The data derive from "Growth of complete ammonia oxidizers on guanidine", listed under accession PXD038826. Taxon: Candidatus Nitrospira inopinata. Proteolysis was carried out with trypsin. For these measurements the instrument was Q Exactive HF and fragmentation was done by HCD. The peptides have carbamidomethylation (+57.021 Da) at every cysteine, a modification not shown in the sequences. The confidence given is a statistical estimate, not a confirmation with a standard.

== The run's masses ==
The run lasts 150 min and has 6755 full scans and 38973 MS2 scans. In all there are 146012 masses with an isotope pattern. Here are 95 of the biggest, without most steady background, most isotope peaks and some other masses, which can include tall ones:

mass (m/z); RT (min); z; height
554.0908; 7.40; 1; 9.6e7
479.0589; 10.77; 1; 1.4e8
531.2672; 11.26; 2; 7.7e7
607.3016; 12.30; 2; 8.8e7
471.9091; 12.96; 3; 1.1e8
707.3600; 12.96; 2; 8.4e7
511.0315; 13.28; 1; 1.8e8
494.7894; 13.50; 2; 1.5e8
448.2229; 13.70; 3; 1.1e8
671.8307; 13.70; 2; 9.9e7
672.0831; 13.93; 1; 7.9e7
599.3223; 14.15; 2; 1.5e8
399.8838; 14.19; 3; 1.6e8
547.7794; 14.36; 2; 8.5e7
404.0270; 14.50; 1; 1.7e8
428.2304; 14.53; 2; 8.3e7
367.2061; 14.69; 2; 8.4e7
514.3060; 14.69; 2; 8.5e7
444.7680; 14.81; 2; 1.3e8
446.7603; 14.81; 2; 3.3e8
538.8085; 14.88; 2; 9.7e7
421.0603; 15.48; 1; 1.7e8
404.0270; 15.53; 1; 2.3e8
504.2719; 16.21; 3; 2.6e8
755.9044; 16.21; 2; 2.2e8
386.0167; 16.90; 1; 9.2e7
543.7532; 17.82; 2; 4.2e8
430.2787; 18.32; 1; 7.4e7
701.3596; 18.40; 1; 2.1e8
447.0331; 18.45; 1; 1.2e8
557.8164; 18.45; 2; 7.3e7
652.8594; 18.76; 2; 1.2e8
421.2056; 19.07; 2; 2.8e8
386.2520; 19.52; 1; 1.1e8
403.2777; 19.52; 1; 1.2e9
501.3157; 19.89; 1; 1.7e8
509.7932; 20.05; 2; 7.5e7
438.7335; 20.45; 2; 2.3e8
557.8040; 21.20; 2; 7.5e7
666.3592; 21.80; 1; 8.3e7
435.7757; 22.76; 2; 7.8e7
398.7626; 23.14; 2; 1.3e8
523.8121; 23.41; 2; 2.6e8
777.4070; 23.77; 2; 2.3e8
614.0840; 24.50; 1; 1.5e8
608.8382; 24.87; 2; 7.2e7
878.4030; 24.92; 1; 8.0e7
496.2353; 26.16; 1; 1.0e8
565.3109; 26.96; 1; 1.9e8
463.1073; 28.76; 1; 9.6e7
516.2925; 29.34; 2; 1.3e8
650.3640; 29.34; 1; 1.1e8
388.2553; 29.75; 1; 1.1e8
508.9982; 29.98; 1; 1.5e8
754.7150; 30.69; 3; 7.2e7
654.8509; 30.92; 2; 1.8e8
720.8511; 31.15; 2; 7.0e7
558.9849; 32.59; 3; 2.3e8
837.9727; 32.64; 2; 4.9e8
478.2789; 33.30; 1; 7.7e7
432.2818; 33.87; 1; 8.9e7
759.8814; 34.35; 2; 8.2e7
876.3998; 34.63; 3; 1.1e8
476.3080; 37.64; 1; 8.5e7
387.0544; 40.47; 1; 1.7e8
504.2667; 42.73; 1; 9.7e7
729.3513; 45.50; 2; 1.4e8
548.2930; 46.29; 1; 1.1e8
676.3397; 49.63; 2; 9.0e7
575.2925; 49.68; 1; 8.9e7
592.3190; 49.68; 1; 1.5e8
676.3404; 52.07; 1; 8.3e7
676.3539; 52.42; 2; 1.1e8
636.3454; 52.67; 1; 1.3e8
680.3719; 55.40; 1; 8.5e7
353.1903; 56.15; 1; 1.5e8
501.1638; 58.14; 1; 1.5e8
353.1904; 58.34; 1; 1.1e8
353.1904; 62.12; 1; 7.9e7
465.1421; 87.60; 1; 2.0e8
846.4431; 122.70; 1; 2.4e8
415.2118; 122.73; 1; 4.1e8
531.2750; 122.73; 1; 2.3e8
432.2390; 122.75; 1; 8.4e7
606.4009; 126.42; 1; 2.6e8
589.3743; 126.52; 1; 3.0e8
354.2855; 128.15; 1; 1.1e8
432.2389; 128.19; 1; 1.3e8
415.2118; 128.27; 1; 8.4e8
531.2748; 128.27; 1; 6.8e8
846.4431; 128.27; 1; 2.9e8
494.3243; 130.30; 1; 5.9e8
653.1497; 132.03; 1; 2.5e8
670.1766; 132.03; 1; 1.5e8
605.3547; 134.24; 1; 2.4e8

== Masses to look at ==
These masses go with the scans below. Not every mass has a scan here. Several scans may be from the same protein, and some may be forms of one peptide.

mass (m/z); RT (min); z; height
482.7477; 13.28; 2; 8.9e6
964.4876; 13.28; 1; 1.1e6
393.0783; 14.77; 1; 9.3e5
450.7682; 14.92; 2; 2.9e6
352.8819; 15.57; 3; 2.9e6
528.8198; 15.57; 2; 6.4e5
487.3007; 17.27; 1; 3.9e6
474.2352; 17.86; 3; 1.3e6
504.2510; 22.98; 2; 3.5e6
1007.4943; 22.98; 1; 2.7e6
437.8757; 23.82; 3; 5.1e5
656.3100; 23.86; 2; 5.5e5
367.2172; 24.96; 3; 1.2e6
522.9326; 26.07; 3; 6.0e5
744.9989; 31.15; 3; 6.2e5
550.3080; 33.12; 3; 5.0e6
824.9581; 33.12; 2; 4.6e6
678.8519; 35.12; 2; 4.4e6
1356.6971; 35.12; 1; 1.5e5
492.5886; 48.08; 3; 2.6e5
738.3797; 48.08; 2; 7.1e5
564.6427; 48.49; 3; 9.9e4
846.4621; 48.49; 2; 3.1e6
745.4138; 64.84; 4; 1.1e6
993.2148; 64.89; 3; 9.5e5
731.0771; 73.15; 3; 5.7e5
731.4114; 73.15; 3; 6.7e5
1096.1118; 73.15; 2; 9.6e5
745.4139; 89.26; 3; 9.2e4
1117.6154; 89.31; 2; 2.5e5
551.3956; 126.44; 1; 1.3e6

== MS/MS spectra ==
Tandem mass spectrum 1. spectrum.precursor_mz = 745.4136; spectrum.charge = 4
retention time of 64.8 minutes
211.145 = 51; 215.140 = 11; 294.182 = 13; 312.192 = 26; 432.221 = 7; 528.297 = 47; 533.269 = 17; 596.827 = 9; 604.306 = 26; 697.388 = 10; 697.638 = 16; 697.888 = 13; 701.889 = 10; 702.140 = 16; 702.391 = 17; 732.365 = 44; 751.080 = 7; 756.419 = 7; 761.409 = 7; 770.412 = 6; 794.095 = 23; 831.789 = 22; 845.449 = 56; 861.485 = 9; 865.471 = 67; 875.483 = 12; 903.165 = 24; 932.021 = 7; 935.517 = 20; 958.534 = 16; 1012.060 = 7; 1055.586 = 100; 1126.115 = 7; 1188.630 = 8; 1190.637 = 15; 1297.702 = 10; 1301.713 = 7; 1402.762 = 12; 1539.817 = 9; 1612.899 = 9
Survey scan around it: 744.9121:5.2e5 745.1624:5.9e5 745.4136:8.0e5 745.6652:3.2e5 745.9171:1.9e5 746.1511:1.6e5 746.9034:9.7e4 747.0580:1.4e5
Matched peaks: 211.145 int. PL, 215.140 int. LT, 294.182 int. PLT-H2O, 312.192 int. PLT, 432.221 y4, 528.297 y10++, 533.269 y5, 596.827 y11++, 604.306 y6, 701.889 y25++++, 702.140 y25++++ iso1, 702.391 y25++++ iso2, 732.365 y7, 751.080 y20+++, 794.095 y21+++, 831.789 y22+++, 845.449 y8, 865.471 y23+++, 903.165 y24+++, 935.517 y25+++, 958.534 y9, 1012.060 y18++, 1055.586 y10, 1126.115 y20++, 1190.637 y21++, 1297.702 y23++, 1301.713 b24++, 1402.762 y25++
Best candidate: TAPLTIEEVFARIELTHPLLQATGAER with an M+2 precursor (prob. 0.99)
From: Putative Outer membrane efflux protein (NITINOP_0492, A0A0S4KM01, Candidatus Nitrospira)

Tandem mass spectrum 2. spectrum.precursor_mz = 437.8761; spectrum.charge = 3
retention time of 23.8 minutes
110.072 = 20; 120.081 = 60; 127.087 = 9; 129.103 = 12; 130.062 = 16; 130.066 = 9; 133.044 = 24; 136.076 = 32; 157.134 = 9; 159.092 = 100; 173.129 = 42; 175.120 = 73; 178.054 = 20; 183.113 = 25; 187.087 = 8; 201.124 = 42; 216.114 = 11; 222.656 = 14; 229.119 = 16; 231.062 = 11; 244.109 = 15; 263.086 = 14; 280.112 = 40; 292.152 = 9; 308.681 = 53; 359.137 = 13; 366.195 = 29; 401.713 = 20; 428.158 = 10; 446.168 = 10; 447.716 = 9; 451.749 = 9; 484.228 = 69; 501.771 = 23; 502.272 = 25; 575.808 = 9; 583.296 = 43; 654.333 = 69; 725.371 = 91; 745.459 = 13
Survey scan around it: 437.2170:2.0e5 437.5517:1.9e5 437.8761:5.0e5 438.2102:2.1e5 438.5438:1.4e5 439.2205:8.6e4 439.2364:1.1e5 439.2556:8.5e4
Matched peaks: 110.072 imm(H), 159.092 imm(W), 175.120 y1, 201.124 a2, 216.114 int. GW-CO, 229.119 b2, 231.062 int. DD, 244.109 int. GW, 292.152 y5++, 359.137 int. DGW, 447.716 y8-NH3++, 484.228 y4, 583.296 y5, 654.333 y6, 725.371 y7
Best candidate: LDDGWAAVGHDR (prob. 0.99)
From: Uroporphyrinogen decarboxylase (hemE, A0A0S4KT23, Candidatus Nitrospira)

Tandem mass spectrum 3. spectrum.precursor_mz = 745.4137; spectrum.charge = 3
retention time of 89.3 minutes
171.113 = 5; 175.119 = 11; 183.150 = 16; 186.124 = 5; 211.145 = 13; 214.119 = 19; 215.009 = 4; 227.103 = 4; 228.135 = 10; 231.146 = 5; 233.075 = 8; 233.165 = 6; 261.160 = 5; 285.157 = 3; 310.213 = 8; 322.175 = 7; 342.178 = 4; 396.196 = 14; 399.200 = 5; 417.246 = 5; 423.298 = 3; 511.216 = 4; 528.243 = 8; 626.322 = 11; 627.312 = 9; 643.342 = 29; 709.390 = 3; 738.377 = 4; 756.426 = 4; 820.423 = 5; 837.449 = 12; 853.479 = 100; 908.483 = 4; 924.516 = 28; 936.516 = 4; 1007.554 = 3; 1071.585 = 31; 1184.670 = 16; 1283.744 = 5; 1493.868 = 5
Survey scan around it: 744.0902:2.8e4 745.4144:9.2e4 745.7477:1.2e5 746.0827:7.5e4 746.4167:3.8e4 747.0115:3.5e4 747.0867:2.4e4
Matched peaks: 175.119 y1, 183.150 int. PL-CO, 186.124 a2, 211.145 int. PL, 214.119 b2, 227.103 int. PE, 228.135 int. VQ, 233.165 int. LF-CO, 261.160 int. LF, 285.157 int. VQG, 310.213 int. PLV, 322.175 y5++, 342.178 b3, 399.200 b4, 417.246 y3, 423.298 int. PLVL, 626.322 b6, 643.342 y5, 756.426 y6, 853.479 y7, 924.516 y8, 1071.585 y9, 1184.670 y10, 1283.744 y11, 1493.868 y13
Best candidate: [Carbamyl]-AVQGNLDPLVLFAPLPEIER (prob. 0.85)
From: Uroporphyrinogen decarboxylase (hemE, A0A0S4KT23, Candidatus Nitrospira)

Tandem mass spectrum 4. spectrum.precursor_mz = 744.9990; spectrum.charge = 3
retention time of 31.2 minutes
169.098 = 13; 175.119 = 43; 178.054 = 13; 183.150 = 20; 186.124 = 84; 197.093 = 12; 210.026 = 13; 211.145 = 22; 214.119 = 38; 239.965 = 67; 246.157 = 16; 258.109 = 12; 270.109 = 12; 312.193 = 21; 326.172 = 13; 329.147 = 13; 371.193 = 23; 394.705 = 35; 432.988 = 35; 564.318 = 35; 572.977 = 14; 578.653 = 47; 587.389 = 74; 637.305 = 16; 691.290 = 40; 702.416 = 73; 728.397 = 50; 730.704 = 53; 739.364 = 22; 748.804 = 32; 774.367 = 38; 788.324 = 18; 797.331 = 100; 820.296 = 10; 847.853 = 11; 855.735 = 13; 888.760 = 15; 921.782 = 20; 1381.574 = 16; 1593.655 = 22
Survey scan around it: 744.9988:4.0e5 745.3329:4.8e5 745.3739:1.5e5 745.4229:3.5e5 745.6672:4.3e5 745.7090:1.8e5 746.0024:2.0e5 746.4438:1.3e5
Matched peaks: 175.119 y1, 186.124 a2, 197.093 b2-NH3, 214.119 b2, 270.109 int. PN[Deamidated]G, 312.193 int. PLT, 326.172 int. DPL, 329.147 b3, 637.305 y5, 691.290 y11++, 748.804 y12++, 774.367 y6, 788.324 y13-H2O++, 797.331 y13++, 847.853 y14++, 1381.574 y11, 1593.655 y13
Best candidate: NVDPLTPN[Deamidated]GQFCDHGNQYR (prob. 0.99)
From: Peptide methionine sulfoxide reductase MsrA (msrA, A0A0S4KMW0, Candidatus Nitrospira)

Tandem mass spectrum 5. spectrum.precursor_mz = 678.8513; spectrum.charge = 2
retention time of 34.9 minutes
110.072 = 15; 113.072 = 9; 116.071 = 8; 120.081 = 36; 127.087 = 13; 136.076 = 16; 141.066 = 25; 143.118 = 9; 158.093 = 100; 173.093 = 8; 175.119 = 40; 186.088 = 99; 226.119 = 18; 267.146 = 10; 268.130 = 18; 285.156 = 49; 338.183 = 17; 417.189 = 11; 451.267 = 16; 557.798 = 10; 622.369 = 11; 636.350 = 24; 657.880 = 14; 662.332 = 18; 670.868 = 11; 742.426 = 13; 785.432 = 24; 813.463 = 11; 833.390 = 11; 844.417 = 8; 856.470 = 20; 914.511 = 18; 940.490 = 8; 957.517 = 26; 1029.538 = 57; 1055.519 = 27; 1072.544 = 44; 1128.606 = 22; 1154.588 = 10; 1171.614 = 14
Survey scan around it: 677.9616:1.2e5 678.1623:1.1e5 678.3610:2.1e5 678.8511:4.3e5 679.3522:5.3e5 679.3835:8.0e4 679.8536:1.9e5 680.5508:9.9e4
Matched peaks: 136.076 imm(Y), 158.093 a2, 173.093 int. TA, 175.119 y1, 186.088 b2, 267.146 b3-H2O, 268.130 b3-NH3, 285.156 b3, 338.183 y2, 451.267 y3, 622.369 y4, 785.432 y5, 856.470 y6, 940.490 y7-NH3, 957.517 y7, 1055.519 y8-NH3, 1072.544 y8, 1154.588 y9-NH3, 1171.614 y9
Best candidate: NAVDTAYK[Carbamyl]LYR (prob. 0.90)
From: Putative Outer membrane efflux protein (NITINOP_0492, A0A0S4KM01, Candidatus Nitrospira)

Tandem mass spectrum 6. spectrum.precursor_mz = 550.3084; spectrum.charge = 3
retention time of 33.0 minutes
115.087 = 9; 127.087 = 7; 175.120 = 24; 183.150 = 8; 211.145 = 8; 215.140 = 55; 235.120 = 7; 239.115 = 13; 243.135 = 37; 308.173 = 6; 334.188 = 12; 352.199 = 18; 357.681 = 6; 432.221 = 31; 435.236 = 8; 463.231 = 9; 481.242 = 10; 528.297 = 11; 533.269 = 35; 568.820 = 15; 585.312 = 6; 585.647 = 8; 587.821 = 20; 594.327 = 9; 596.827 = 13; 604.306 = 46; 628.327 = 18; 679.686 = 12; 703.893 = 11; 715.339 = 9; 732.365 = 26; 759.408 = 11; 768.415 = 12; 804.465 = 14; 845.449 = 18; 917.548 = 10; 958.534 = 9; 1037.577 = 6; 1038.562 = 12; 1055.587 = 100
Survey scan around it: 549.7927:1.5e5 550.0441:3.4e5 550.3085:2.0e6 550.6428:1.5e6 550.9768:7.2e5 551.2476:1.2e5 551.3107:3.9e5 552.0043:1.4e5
Matched peaks: 175.120 y1, 183.150 int. PL-CO, 211.145 int. PL, 215.140 a2, 235.120 int. HP, 239.115 int. TH, 243.135 b2, 334.188 int. LTH-H2O, 352.199 int. LTH, 357.681 y7-H2O++, 432.221 y4, 481.242 int. ELTH, 528.297 y10++, 533.269 y5, 587.821 y11-H2O++, 594.327 b5, 596.827 y11++, 604.306 y6, 703.893 y13++, 715.339 y7-NH3, 732.365 y7, 759.408 y14-H2O++, 768.415 y14++, 804.465 b7, 845.449 y8, 917.548 b8, 958.534 y9, 1037.577 y10-H2O, 1038.562 y10-NH3, 1055.587 y10
Best candidate: IELTHPLLQATGAER (prob. 0.99)
From: Putative Outer membrane efflux protein (NITINOP_0492, A0A0S4KM01, Candidatus Nitrospira)

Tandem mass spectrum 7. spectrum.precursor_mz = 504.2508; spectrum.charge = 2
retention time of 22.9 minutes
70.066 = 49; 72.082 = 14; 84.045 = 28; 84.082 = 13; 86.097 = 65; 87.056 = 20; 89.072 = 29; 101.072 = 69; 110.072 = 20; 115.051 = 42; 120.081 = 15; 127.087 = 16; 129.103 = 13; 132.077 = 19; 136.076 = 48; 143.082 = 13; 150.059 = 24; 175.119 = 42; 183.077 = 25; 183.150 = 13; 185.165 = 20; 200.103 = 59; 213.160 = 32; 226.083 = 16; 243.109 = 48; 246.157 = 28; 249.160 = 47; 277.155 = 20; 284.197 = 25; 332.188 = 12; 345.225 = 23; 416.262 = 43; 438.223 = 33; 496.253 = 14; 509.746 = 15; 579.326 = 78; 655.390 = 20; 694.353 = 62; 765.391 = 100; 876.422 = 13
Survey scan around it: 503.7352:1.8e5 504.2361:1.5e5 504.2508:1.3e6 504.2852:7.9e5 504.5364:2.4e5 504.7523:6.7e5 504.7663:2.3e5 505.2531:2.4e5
Matched peaks: 72.082 imm(V), 84.045 imm(Q-NH3), 87.056 a1, 101.072 imm(Q), 115.051 b1, 136.076 imm(Y), 175.119 y1, 200.103 int. QA, 226.083 b2-NH3, 243.109 b2, 246.157 y2, 345.225 y3, 416.262 y4, 438.223 y8-H2O++, 579.326 y5, 694.353 y6, 765.391 y7, 876.422 y8-NH3
Best candidate: [Carbamyl]-AQADYAVAR (prob. 0.85)
From: Putative Outer membrane efflux protein (NITINOP_0492, A0A0S4KM01, Candidatus Nitrospira)

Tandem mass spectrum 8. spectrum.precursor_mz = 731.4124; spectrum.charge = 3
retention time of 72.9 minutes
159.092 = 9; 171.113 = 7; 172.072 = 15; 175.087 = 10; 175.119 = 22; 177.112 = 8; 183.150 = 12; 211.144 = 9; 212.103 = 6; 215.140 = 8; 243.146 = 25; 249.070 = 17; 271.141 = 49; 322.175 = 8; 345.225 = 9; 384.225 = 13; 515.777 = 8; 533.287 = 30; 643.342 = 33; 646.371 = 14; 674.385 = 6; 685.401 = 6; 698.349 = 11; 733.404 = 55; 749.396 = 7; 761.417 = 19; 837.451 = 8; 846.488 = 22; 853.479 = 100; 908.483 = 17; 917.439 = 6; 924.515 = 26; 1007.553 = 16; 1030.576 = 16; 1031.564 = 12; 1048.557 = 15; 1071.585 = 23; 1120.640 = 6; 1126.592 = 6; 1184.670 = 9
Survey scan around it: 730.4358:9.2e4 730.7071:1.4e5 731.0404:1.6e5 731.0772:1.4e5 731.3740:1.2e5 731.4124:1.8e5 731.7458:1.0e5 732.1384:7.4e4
Matched peaks: 171.113 b2, 175.119 y1, 322.175 y5++, 643.342 y5, 698.349 b7, 853.479 y7, 908.483 b9, 924.515 y8, 1007.553 b10, 1071.585 y9, 1120.640 b11, 1184.670 y10
Best candidate: AVQGNLDPLVLFAPLPEIER with an M+1 precursor (prob. 0.90)
From: Uroporphyrinogen decarboxylase (hemE, A0A0S4KT23, Candidatus Nitrospira)

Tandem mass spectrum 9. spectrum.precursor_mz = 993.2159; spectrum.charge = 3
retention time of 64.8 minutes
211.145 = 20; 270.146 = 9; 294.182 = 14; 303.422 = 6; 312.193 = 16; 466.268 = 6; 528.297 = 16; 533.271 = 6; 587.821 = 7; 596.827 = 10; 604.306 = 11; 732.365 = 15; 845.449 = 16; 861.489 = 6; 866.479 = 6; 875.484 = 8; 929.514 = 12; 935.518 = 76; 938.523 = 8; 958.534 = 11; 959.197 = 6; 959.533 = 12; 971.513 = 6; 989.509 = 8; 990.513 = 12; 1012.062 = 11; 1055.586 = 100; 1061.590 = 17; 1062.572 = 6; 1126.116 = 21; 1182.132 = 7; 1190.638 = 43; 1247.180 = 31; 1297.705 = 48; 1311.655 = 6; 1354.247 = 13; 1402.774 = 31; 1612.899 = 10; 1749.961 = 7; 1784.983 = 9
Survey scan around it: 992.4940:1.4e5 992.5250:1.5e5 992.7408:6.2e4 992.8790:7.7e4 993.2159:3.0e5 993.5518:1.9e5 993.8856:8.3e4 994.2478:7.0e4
Matched peaks: 211.145 int. PL, 270.146 b3, 294.182 int. PLT-H2O, 312.193 int. PLT, 466.268 b5-H2O, 528.297 y10++, 533.271 y5, 587.821 y11-H2O++, 596.827 y11++, 604.306 y6, 732.365 y7, 845.449 y8, 929.514 y17-H2O++, 935.518 y25+++, 938.523 y17++, 958.534 y9, 959.197 y26+++, 959.533 y26+++ iso1, 1012.062 y18++, 1055.586 y10, 1061.590 y19++, 1126.116 y20++, 1182.132 y21-NH3++, 1190.638 y21++, 1247.180 y22++, 1297.705 y23++, 1354.247 y24++, 1402.774 y25++, 1784.983 b16
Best candidate: TAPLTIEEVFARIELTHPLLQATGAER with an M+1 precursor (prob. 0.99)
From: Putative Outer membrane efflux protein (NITINOP_0492, A0A0S4KM01, Candidatus Nitrospira)

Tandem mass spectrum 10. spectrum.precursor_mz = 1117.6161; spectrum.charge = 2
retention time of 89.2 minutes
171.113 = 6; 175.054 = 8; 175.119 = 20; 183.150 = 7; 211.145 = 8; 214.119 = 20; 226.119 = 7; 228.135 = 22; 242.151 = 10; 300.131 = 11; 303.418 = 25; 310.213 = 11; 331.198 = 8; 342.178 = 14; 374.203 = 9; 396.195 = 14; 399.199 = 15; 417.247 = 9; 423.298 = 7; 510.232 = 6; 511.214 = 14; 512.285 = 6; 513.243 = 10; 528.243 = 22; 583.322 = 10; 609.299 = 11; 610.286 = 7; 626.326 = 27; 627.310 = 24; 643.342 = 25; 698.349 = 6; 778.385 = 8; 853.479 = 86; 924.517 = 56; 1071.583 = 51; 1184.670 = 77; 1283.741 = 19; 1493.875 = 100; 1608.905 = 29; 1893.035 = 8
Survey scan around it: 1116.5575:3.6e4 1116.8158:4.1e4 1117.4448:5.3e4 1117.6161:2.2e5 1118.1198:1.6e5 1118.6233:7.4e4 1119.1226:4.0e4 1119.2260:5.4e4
The same neutral mass as scan 3, in a different charge state and at about the same time. Recurring here: scan 3's y3, y5, y7, y8, y9, y10, y11 and y13.
Matched peaks: 175.119 y1, 183.150 int. PL-CO, 211.145 int. PL, 214.119 b2, 228.135 int. VQ, 300.131 int. QGN, 310.213 int. PLV, 342.178 b3, 399.199 b4, 417.247 y3, 423.298 int. PLVL, 513.243 b5, 609.299 b6-NH3, 626.326 b6, 643.342 y5, 853.479 y7, 924.517 y8, 1071.583 y9, 1184.670 y10, 1283.741 y11, 1493.875 y13, 1608.905 y14, 1893.035 y17
Best candidate: [Carbamyl]-AVQGNLDPLVLFAPLPEIER (prob. 0.85)
From: Uroporphyrinogen decarboxylase (hemE, A0A0S4KT23, Candidatus Nitrospira)

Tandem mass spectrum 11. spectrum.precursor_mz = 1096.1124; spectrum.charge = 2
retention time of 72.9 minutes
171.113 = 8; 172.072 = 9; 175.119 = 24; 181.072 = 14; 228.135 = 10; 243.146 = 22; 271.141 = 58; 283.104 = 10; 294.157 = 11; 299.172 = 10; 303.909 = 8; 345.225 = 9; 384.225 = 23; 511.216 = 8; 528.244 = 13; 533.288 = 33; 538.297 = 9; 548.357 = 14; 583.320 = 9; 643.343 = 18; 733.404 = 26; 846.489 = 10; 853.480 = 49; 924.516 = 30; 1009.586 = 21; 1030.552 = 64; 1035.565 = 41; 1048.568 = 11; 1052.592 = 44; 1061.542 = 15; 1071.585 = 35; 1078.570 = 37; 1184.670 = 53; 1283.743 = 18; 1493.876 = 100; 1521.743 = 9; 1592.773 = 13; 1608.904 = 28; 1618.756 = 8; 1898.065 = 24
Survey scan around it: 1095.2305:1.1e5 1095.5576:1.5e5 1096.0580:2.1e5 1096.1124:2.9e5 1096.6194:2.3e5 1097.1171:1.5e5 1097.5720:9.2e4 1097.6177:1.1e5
Compared with scan 10, the neutral mass is about 43.01 Da lighter. The peaks in common include scan 10's y5, y7, y8, y9, y10, y11, y13 and y14. Moved by the same mass: scan 10's b2 to 171.113, b3 to 299.172, b6 to 583.320.
Matched peaks: 171.113 b2, 175.119 y1, 299.172 b3, 583.320 b6, 643.343 y5, 853.480 y7, 924.516 y8, 1071.585 y9, 1184.670 y10, 1283.743 y11, 1493.876 y13, 1608.904 y14
Best candidate: AVQGNLDPLVLFAPLPEIER (prob. 0.99)
From: Uroporphyrinogen decarboxylase (hemE, A0A0S4KT23, Candidatus Nitrospira)

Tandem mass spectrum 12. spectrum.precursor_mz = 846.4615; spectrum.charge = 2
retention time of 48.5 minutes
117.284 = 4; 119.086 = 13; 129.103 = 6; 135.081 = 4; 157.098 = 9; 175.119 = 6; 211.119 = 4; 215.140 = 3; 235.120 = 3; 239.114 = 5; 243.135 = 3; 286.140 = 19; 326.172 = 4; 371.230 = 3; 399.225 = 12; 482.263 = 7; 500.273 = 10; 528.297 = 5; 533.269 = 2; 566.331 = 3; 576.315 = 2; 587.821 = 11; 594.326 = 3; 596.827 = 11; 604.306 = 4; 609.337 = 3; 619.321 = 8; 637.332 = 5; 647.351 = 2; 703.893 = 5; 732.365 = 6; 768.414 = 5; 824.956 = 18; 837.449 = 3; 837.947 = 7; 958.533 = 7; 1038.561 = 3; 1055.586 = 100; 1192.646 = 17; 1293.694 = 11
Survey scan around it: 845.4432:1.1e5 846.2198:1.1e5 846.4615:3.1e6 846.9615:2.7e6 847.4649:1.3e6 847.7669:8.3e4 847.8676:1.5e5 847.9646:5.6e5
Relative to scan 6, the neutral mass is about 43.01 Da heavier. Shared peaks include that scan's y6, y7, y9, y10, y10++, y11++, y13++ and y14++. Shifted by that mass: that scan's b2 to 286.140, b5 to 637.332.
Matched peaks: 129.103 a1, 157.098 b1, 175.119 y1, 211.119 int. TH-CO, 215.140 int. LT, 235.120 int. HP, 239.114 int. TH, 243.135 int. EL, 286.140 b2, 371.230 a3, 399.225 b3, 482.263 b4-H2O, 500.273 b4, 528.297 y10++, 533.269 y5, 587.821 y11-H2O++, 596.827 y11++, 604.306 y6, 609.337 a5, 619.321 b5-H2O, 637.332 b5, 647.351 y12++, 703.893 y13++, 732.365 y7, 768.414 y14++, 837.449 precursor-H2O++, 837.947 precursor-NH3++, 958.533 y9, 1038.561 y10-NH3, 1055.586 y10, 1192.646 y11, 1293.694 y12
Best candidate: [Carbamyl]-IELTHPLLQATGAER (prob. 0.85)
From: Putative Outer membrane efflux protein (NITINOP_0492, A0A0S4KM01, Candidatus Nitrospira)

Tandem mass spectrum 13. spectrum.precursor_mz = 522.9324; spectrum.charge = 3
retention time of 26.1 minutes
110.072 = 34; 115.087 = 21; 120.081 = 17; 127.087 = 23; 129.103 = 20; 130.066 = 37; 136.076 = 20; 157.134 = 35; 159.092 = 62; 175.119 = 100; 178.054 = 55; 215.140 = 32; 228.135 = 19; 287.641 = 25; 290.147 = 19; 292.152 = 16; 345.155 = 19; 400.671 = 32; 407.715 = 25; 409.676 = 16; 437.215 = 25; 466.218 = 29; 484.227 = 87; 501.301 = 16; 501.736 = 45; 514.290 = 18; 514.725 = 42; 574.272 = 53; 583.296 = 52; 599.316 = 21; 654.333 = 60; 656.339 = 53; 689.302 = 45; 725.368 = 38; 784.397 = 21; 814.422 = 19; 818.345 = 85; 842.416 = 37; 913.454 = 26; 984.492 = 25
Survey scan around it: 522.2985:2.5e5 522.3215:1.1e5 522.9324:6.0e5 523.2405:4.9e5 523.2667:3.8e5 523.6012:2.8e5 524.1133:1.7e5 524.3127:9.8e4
Against scan 2, the neutral mass is about 255.17 Da heavier. Shared peaks include that scan's y1, y4, y5, y5++, y6 and y7.
Matched peaks: 110.072 imm(H), 159.092 imm(W), 175.119 y1, 228.135 int. AVG, 290.147 y2, 292.152 y5++, 466.218 y4-H2O, 484.227 y4, 583.296 y5, 599.316 b5, 654.333 y6, 656.339 b6, 725.368 y7, 814.422 a7, 842.416 b7, 913.454 b8, 984.492 b9
Best candidate: VRLDDGWAAVGHDR (prob. 0.99)
From: Uroporphyrinogen decarboxylase (hemE, A0A0S4KT23, Candidatus Nitrospira)

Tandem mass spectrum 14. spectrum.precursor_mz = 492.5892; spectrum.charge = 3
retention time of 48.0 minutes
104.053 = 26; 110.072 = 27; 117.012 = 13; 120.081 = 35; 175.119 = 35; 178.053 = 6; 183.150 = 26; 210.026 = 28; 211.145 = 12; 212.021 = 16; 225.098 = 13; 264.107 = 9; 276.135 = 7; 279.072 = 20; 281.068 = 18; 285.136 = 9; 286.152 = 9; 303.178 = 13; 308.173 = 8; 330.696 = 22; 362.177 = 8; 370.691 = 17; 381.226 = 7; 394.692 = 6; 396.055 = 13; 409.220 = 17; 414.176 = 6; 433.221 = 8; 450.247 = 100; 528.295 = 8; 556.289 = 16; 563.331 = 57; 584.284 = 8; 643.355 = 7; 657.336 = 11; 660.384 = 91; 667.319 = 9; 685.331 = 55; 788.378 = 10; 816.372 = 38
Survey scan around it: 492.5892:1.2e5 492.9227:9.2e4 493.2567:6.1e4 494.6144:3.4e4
Matched peaks: 104.053 imm(M), 110.072 imm(H), 120.081 imm(F), 175.119 y1, 183.150 int. PL-CO, 211.145 int. PL, 276.135 int. FQ, 285.136 int. HF, 286.152 y2-NH3, 303.178 y2, 308.173 int. GLH, 330.696 y5++, 381.226 a4, 409.220 b4, 414.176 int. HFE, 433.221 y3-NH3, 450.247 y3, 528.295 a5, 556.289 b5, 563.331 y4, 643.355 y5-NH3, 657.336 a6, 660.384 y5, 667.319 b6-H2O, 685.331 b6, 788.378 a7, 816.372 b7
Best candidate: TGLHFEMPLFQR (prob. 0.99)
From: Putative Outer membrane efflux protein (NITINOP_0492, A0A0S4KM01, Candidatus Nitrospira)

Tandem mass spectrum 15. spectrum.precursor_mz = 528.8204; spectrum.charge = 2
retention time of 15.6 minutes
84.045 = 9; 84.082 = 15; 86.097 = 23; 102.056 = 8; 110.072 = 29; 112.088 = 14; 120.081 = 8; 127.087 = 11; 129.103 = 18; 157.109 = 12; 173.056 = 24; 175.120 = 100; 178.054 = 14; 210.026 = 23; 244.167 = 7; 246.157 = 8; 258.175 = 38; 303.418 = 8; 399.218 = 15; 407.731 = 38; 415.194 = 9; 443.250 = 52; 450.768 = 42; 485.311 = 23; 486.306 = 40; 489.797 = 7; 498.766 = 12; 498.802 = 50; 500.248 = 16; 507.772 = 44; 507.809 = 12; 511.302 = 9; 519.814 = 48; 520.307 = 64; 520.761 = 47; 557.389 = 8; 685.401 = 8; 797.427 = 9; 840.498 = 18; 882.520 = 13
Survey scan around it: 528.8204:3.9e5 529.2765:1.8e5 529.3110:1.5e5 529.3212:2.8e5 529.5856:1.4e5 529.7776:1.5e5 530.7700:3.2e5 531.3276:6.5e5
Matched peaks: 84.045 imm(E-H2O), 86.097 imm(L/I), 102.056 imm(E), 112.088 imm(R-NH3), 157.109 y1-H2O, 175.120 y1, 450.768 y7++, 500.248 b4, 519.814 precursor-H2O++, 520.307 precursor-NH3++, 557.389 y4, 882.520 b7
Best candidate: RVEDILRR (prob. 0.90)
From: Uroporphyrinogen decarboxylase (hemE, A0A0S4KT23, Candidatus Nitrospira)

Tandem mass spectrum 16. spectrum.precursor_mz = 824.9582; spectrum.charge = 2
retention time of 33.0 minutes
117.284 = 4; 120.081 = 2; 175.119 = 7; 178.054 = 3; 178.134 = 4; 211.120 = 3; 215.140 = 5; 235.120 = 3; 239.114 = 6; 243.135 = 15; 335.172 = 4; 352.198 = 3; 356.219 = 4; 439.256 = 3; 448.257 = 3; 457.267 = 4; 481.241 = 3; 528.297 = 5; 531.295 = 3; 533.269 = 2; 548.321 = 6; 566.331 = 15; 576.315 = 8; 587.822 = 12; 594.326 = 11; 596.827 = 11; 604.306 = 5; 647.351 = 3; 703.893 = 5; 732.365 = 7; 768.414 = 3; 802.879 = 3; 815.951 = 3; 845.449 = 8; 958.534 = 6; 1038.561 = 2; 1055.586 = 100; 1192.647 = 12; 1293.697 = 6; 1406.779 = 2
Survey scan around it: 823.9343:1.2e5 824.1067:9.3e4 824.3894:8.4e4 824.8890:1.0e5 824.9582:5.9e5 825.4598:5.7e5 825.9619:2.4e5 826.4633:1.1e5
The same neutral mass as scan 6, in a different charge state and at about the same time. Shared peaks include scan 6's y7, y8, y9, y10, y10++, y11++, y13++ and y14++.
Matched peaks: 175.119 y1, 211.120 int. TH-CO, 215.140 a2, 235.120 int. HP, 239.114 int. TH, 243.135 b2, 352.198 int. LTH, 356.219 b3, 439.256 b4-H2O, 457.267 b4, 481.241 int. ELTH, 528.297 y10++, 533.269 y5, 566.331 a5, 576.315 b5-H2O, 587.822 y11-H2O++, 594.326 b5, 596.827 y11++, 604.306 y6, 647.351 y12++, 703.893 y13++, 732.365 y7, 768.414 y14++, 815.951 precursor-H2O++, 845.449 y8, 958.534 y9, 1038.561 y10-NH3, 1055.586 y10, 1192.647 y11, 1293.697 y12, 1406.779 y13
Best candidate: IELTHPLLQATGAER (prob. 0.99)
From: Putative Outer membrane efflux protein (NITINOP_0492, A0A0S4KM01, Candidatus Nitrospira)

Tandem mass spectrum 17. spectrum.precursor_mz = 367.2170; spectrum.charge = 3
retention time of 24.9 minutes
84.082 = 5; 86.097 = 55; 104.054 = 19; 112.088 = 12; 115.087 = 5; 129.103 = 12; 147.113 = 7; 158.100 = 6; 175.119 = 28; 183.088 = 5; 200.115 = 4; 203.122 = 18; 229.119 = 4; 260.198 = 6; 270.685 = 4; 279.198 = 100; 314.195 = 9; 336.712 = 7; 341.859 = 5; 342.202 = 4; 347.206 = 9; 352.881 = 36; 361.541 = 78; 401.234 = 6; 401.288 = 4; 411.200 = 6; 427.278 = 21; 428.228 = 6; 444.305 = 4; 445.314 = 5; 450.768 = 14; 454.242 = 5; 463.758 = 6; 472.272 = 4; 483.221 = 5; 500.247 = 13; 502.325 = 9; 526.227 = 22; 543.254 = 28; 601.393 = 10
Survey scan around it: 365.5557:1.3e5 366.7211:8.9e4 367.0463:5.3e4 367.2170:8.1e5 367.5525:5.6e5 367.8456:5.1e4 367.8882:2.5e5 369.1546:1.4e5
Compared with scan 15, this peptide measures about 43.00 Da heavier. Recurring here: scan 15's y1 and y7++. Moved by the same mass: scan 15's b4 to 543.254.
Matched peaks: 86.097 imm(L/I), 112.088 imm(R-NH3), 175.119 y1, 200.115 b1, 229.119 int. VE, 270.685 y4-NH3++, 279.198 y4++, 314.195 y2-NH3, 336.712 y5++, 342.202 int. DIL, 361.541 precursor-NH3+++, 401.234 y6++, 411.200 b3-NH3, 427.278 y3-NH3, 428.228 b3, 444.305 y3, 450.768 y7++, 526.227 b4-NH3, 543.254 b4
Best candidate: [Carbamyl]-RVEDILRR (prob. 0.90)
From: Uroporphyrinogen decarboxylase (hemE, A0A0S4KT23, Candidatus Nitrospira)

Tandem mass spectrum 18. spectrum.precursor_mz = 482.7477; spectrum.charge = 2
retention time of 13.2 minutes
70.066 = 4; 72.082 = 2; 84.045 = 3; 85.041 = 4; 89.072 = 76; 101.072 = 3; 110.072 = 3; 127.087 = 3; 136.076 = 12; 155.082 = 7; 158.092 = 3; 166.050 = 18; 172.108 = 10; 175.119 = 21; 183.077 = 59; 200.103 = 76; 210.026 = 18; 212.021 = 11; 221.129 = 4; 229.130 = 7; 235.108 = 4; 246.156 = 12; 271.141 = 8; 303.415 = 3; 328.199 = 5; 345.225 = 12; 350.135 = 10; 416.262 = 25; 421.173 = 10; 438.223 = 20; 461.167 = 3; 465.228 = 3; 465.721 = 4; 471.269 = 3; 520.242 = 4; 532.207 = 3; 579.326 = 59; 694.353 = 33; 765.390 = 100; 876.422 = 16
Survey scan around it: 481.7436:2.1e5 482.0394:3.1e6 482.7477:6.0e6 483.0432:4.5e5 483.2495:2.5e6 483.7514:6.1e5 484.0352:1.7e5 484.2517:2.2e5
Against scan 7, this peptide measures about 43.01 Da lighter. Recurring here: scan 7's y1, y2, y3, y4, y5, y6 and y7. Shifted by that mass: scan 7's b2 to 200.103.
Matched peaks: 72.082 imm(V), 84.045 imm(Q-NH3), 101.072 imm(Q), 136.076 imm(Y), 158.092 y1-NH3, 172.108 a2, 175.119 y1, 183.077 b2-NH3, 200.103 b2, 229.130 y2-NH3, 235.108 int. YA, 246.156 y2, 271.141 b3, 328.199 y3-NH3, 345.225 y3, 350.135 int. ADY, 416.262 y4, 421.173 int. ADYA, 438.223 y8-H2O++, 532.207 b5-NH3, 579.326 y5, 694.353 y6, 765.390 y7, 876.422 y8-NH3
Best candidate: AQADYAVAR (prob. 0.99)
From: Putative Outer membrane efflux protein (NITINOP_0492, A0A0S4KM01, Candidatus Nitrospira)

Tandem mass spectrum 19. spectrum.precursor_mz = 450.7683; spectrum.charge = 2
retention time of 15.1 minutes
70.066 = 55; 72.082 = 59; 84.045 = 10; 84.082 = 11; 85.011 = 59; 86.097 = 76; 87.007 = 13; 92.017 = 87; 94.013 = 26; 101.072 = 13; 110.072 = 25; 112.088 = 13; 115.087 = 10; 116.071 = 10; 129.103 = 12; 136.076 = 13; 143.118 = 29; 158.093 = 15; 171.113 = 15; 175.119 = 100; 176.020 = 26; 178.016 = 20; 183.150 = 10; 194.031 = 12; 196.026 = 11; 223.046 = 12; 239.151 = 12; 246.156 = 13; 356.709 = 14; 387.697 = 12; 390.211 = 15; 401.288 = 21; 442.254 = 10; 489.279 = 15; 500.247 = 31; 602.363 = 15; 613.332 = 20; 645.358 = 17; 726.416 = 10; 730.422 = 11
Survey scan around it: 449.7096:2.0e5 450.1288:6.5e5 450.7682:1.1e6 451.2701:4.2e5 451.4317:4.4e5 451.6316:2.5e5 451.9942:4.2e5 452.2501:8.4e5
Matched peaks: 72.082 imm(V), 84.045 imm(E-H2O), 86.097 imm(L/I), 112.088 imm(R-NH3), 158.093 y1-NH3, 175.119 y1, 239.151 b2-NH3, 401.288 y3, 442.254 precursor-NH3++, 500.247 b4, 613.332 b5, 645.358 y5, 726.416 b6
Best candidate: VREDLLR (prob. 0.50) / RVEDILR (prob. 0.10)
From: Ribonuclease G (rng, A0A0S4KRU8, Candidatus Nitrospira), if the peptide is right

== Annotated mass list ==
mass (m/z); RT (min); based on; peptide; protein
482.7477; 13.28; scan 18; AQADYAVAR; Putative Outer membrane efflux protein (A0A0S4KM01)
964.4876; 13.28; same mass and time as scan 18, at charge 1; AQADYAVAR; Putative Outer membrane efflux protein (A0A0S4KM01)
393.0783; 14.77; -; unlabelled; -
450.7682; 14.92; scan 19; VREDLLR (uncertain); rng, if the peptide is right
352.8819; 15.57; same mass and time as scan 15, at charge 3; RVEDILRR; hemE
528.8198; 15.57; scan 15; RVEDILRR; hemE
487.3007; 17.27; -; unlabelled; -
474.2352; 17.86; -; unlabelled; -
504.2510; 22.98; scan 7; [Carbamyl]-AQADYAVAR; Putative Outer membrane efflux protein (A0A0S4KM01)
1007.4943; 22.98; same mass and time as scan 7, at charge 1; [Carbamyl]-AQADYAVAR; Putative Outer membrane efflux protein (A0A0S4KM01)
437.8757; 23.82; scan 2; LDDGWAAVGHDR; hemE
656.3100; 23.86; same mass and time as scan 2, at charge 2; LDDGWAAVGHDR; hemE
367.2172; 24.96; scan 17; [Carbamyl]-RVEDILRR; hemE
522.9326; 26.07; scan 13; VRLDDGWAAVGHDR; hemE
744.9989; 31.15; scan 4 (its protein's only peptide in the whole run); NVDPLTPN[Deamidated]GQFCDHGNQYR; msrA (rests on one peptide)
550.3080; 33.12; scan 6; IELTHPLLQATGAER; Putative Outer membrane efflux protein (A0A0S4KM01)
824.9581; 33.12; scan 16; IELTHPLLQATGAER; Putative Outer membrane efflux protein (A0A0S4KM01)
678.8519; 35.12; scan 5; NAVDTAYK[Carbamyl]LYR; Putative Outer membrane efflux protein (A0A0S4KM01)
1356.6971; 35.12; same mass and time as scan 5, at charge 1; NAVDTAYK[Carbamyl]LYR; Putative Outer membrane efflux protein (A0A0S4KM01)
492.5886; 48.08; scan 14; TGLHFEMPLFQR; Putative Outer membrane efflux protein (A0A0S4KM01)
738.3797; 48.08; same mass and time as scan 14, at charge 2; TGLHFEMPLFQR; Putative Outer membrane efflux protein (A0A0S4KM01)
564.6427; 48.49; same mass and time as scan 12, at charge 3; [Carbamyl]-IELTHPLLQATGAER; Putative Outer membrane efflux protein (A0A0S4KM01)
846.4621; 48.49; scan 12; [Carbamyl]-IELTHPLLQATGAER; Putative Outer membrane efflux protein (A0A0S4KM01)
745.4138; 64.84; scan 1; TAPLTIEEVFARIELTHPLLQATGAER with an M+2 precursor; Putative Outer membrane efflux protein (A0A0S4KM01)
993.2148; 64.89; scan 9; TAPLTIEEVFARIELTHPLLQATGAER with an M+1 precursor; Putative Outer membrane efflux protein (A0A0S4KM01)
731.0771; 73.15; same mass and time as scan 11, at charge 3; AVQGNLDPLVLFAPLPEIER; hemE
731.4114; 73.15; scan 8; AVQGNLDPLVLFAPLPEIER with an M+1 precursor; hemE
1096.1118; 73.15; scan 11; AVQGNLDPLVLFAPLPEIER; hemE
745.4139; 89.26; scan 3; [Carbamyl]-AVQGNLDPLVLFAPLPEIER; hemE
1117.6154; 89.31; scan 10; [Carbamyl]-AVQGNLDPLVLFAPLPEIER; hemE
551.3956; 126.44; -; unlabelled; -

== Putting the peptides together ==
- Scans 1, 5, 6, 7, 9, 12, 14, 16 and 18: 5 peptides of Putative Outer membrane efflux protein (NITINOP_0492, A0A0S4KM01, Candidatus Nitrospira). These scans cover residues 34-60, 365-376 and 458-477 of its 517 residues.
- Scans 2, 3, 8, 10, 11, 13, 15 and 17: 4 peptides of Uroporphyrinogen decarboxylase (hemE, A0A0S4KT23, Candidatus Nitrospira). These scans cover residues 266-307 of its 344 residues.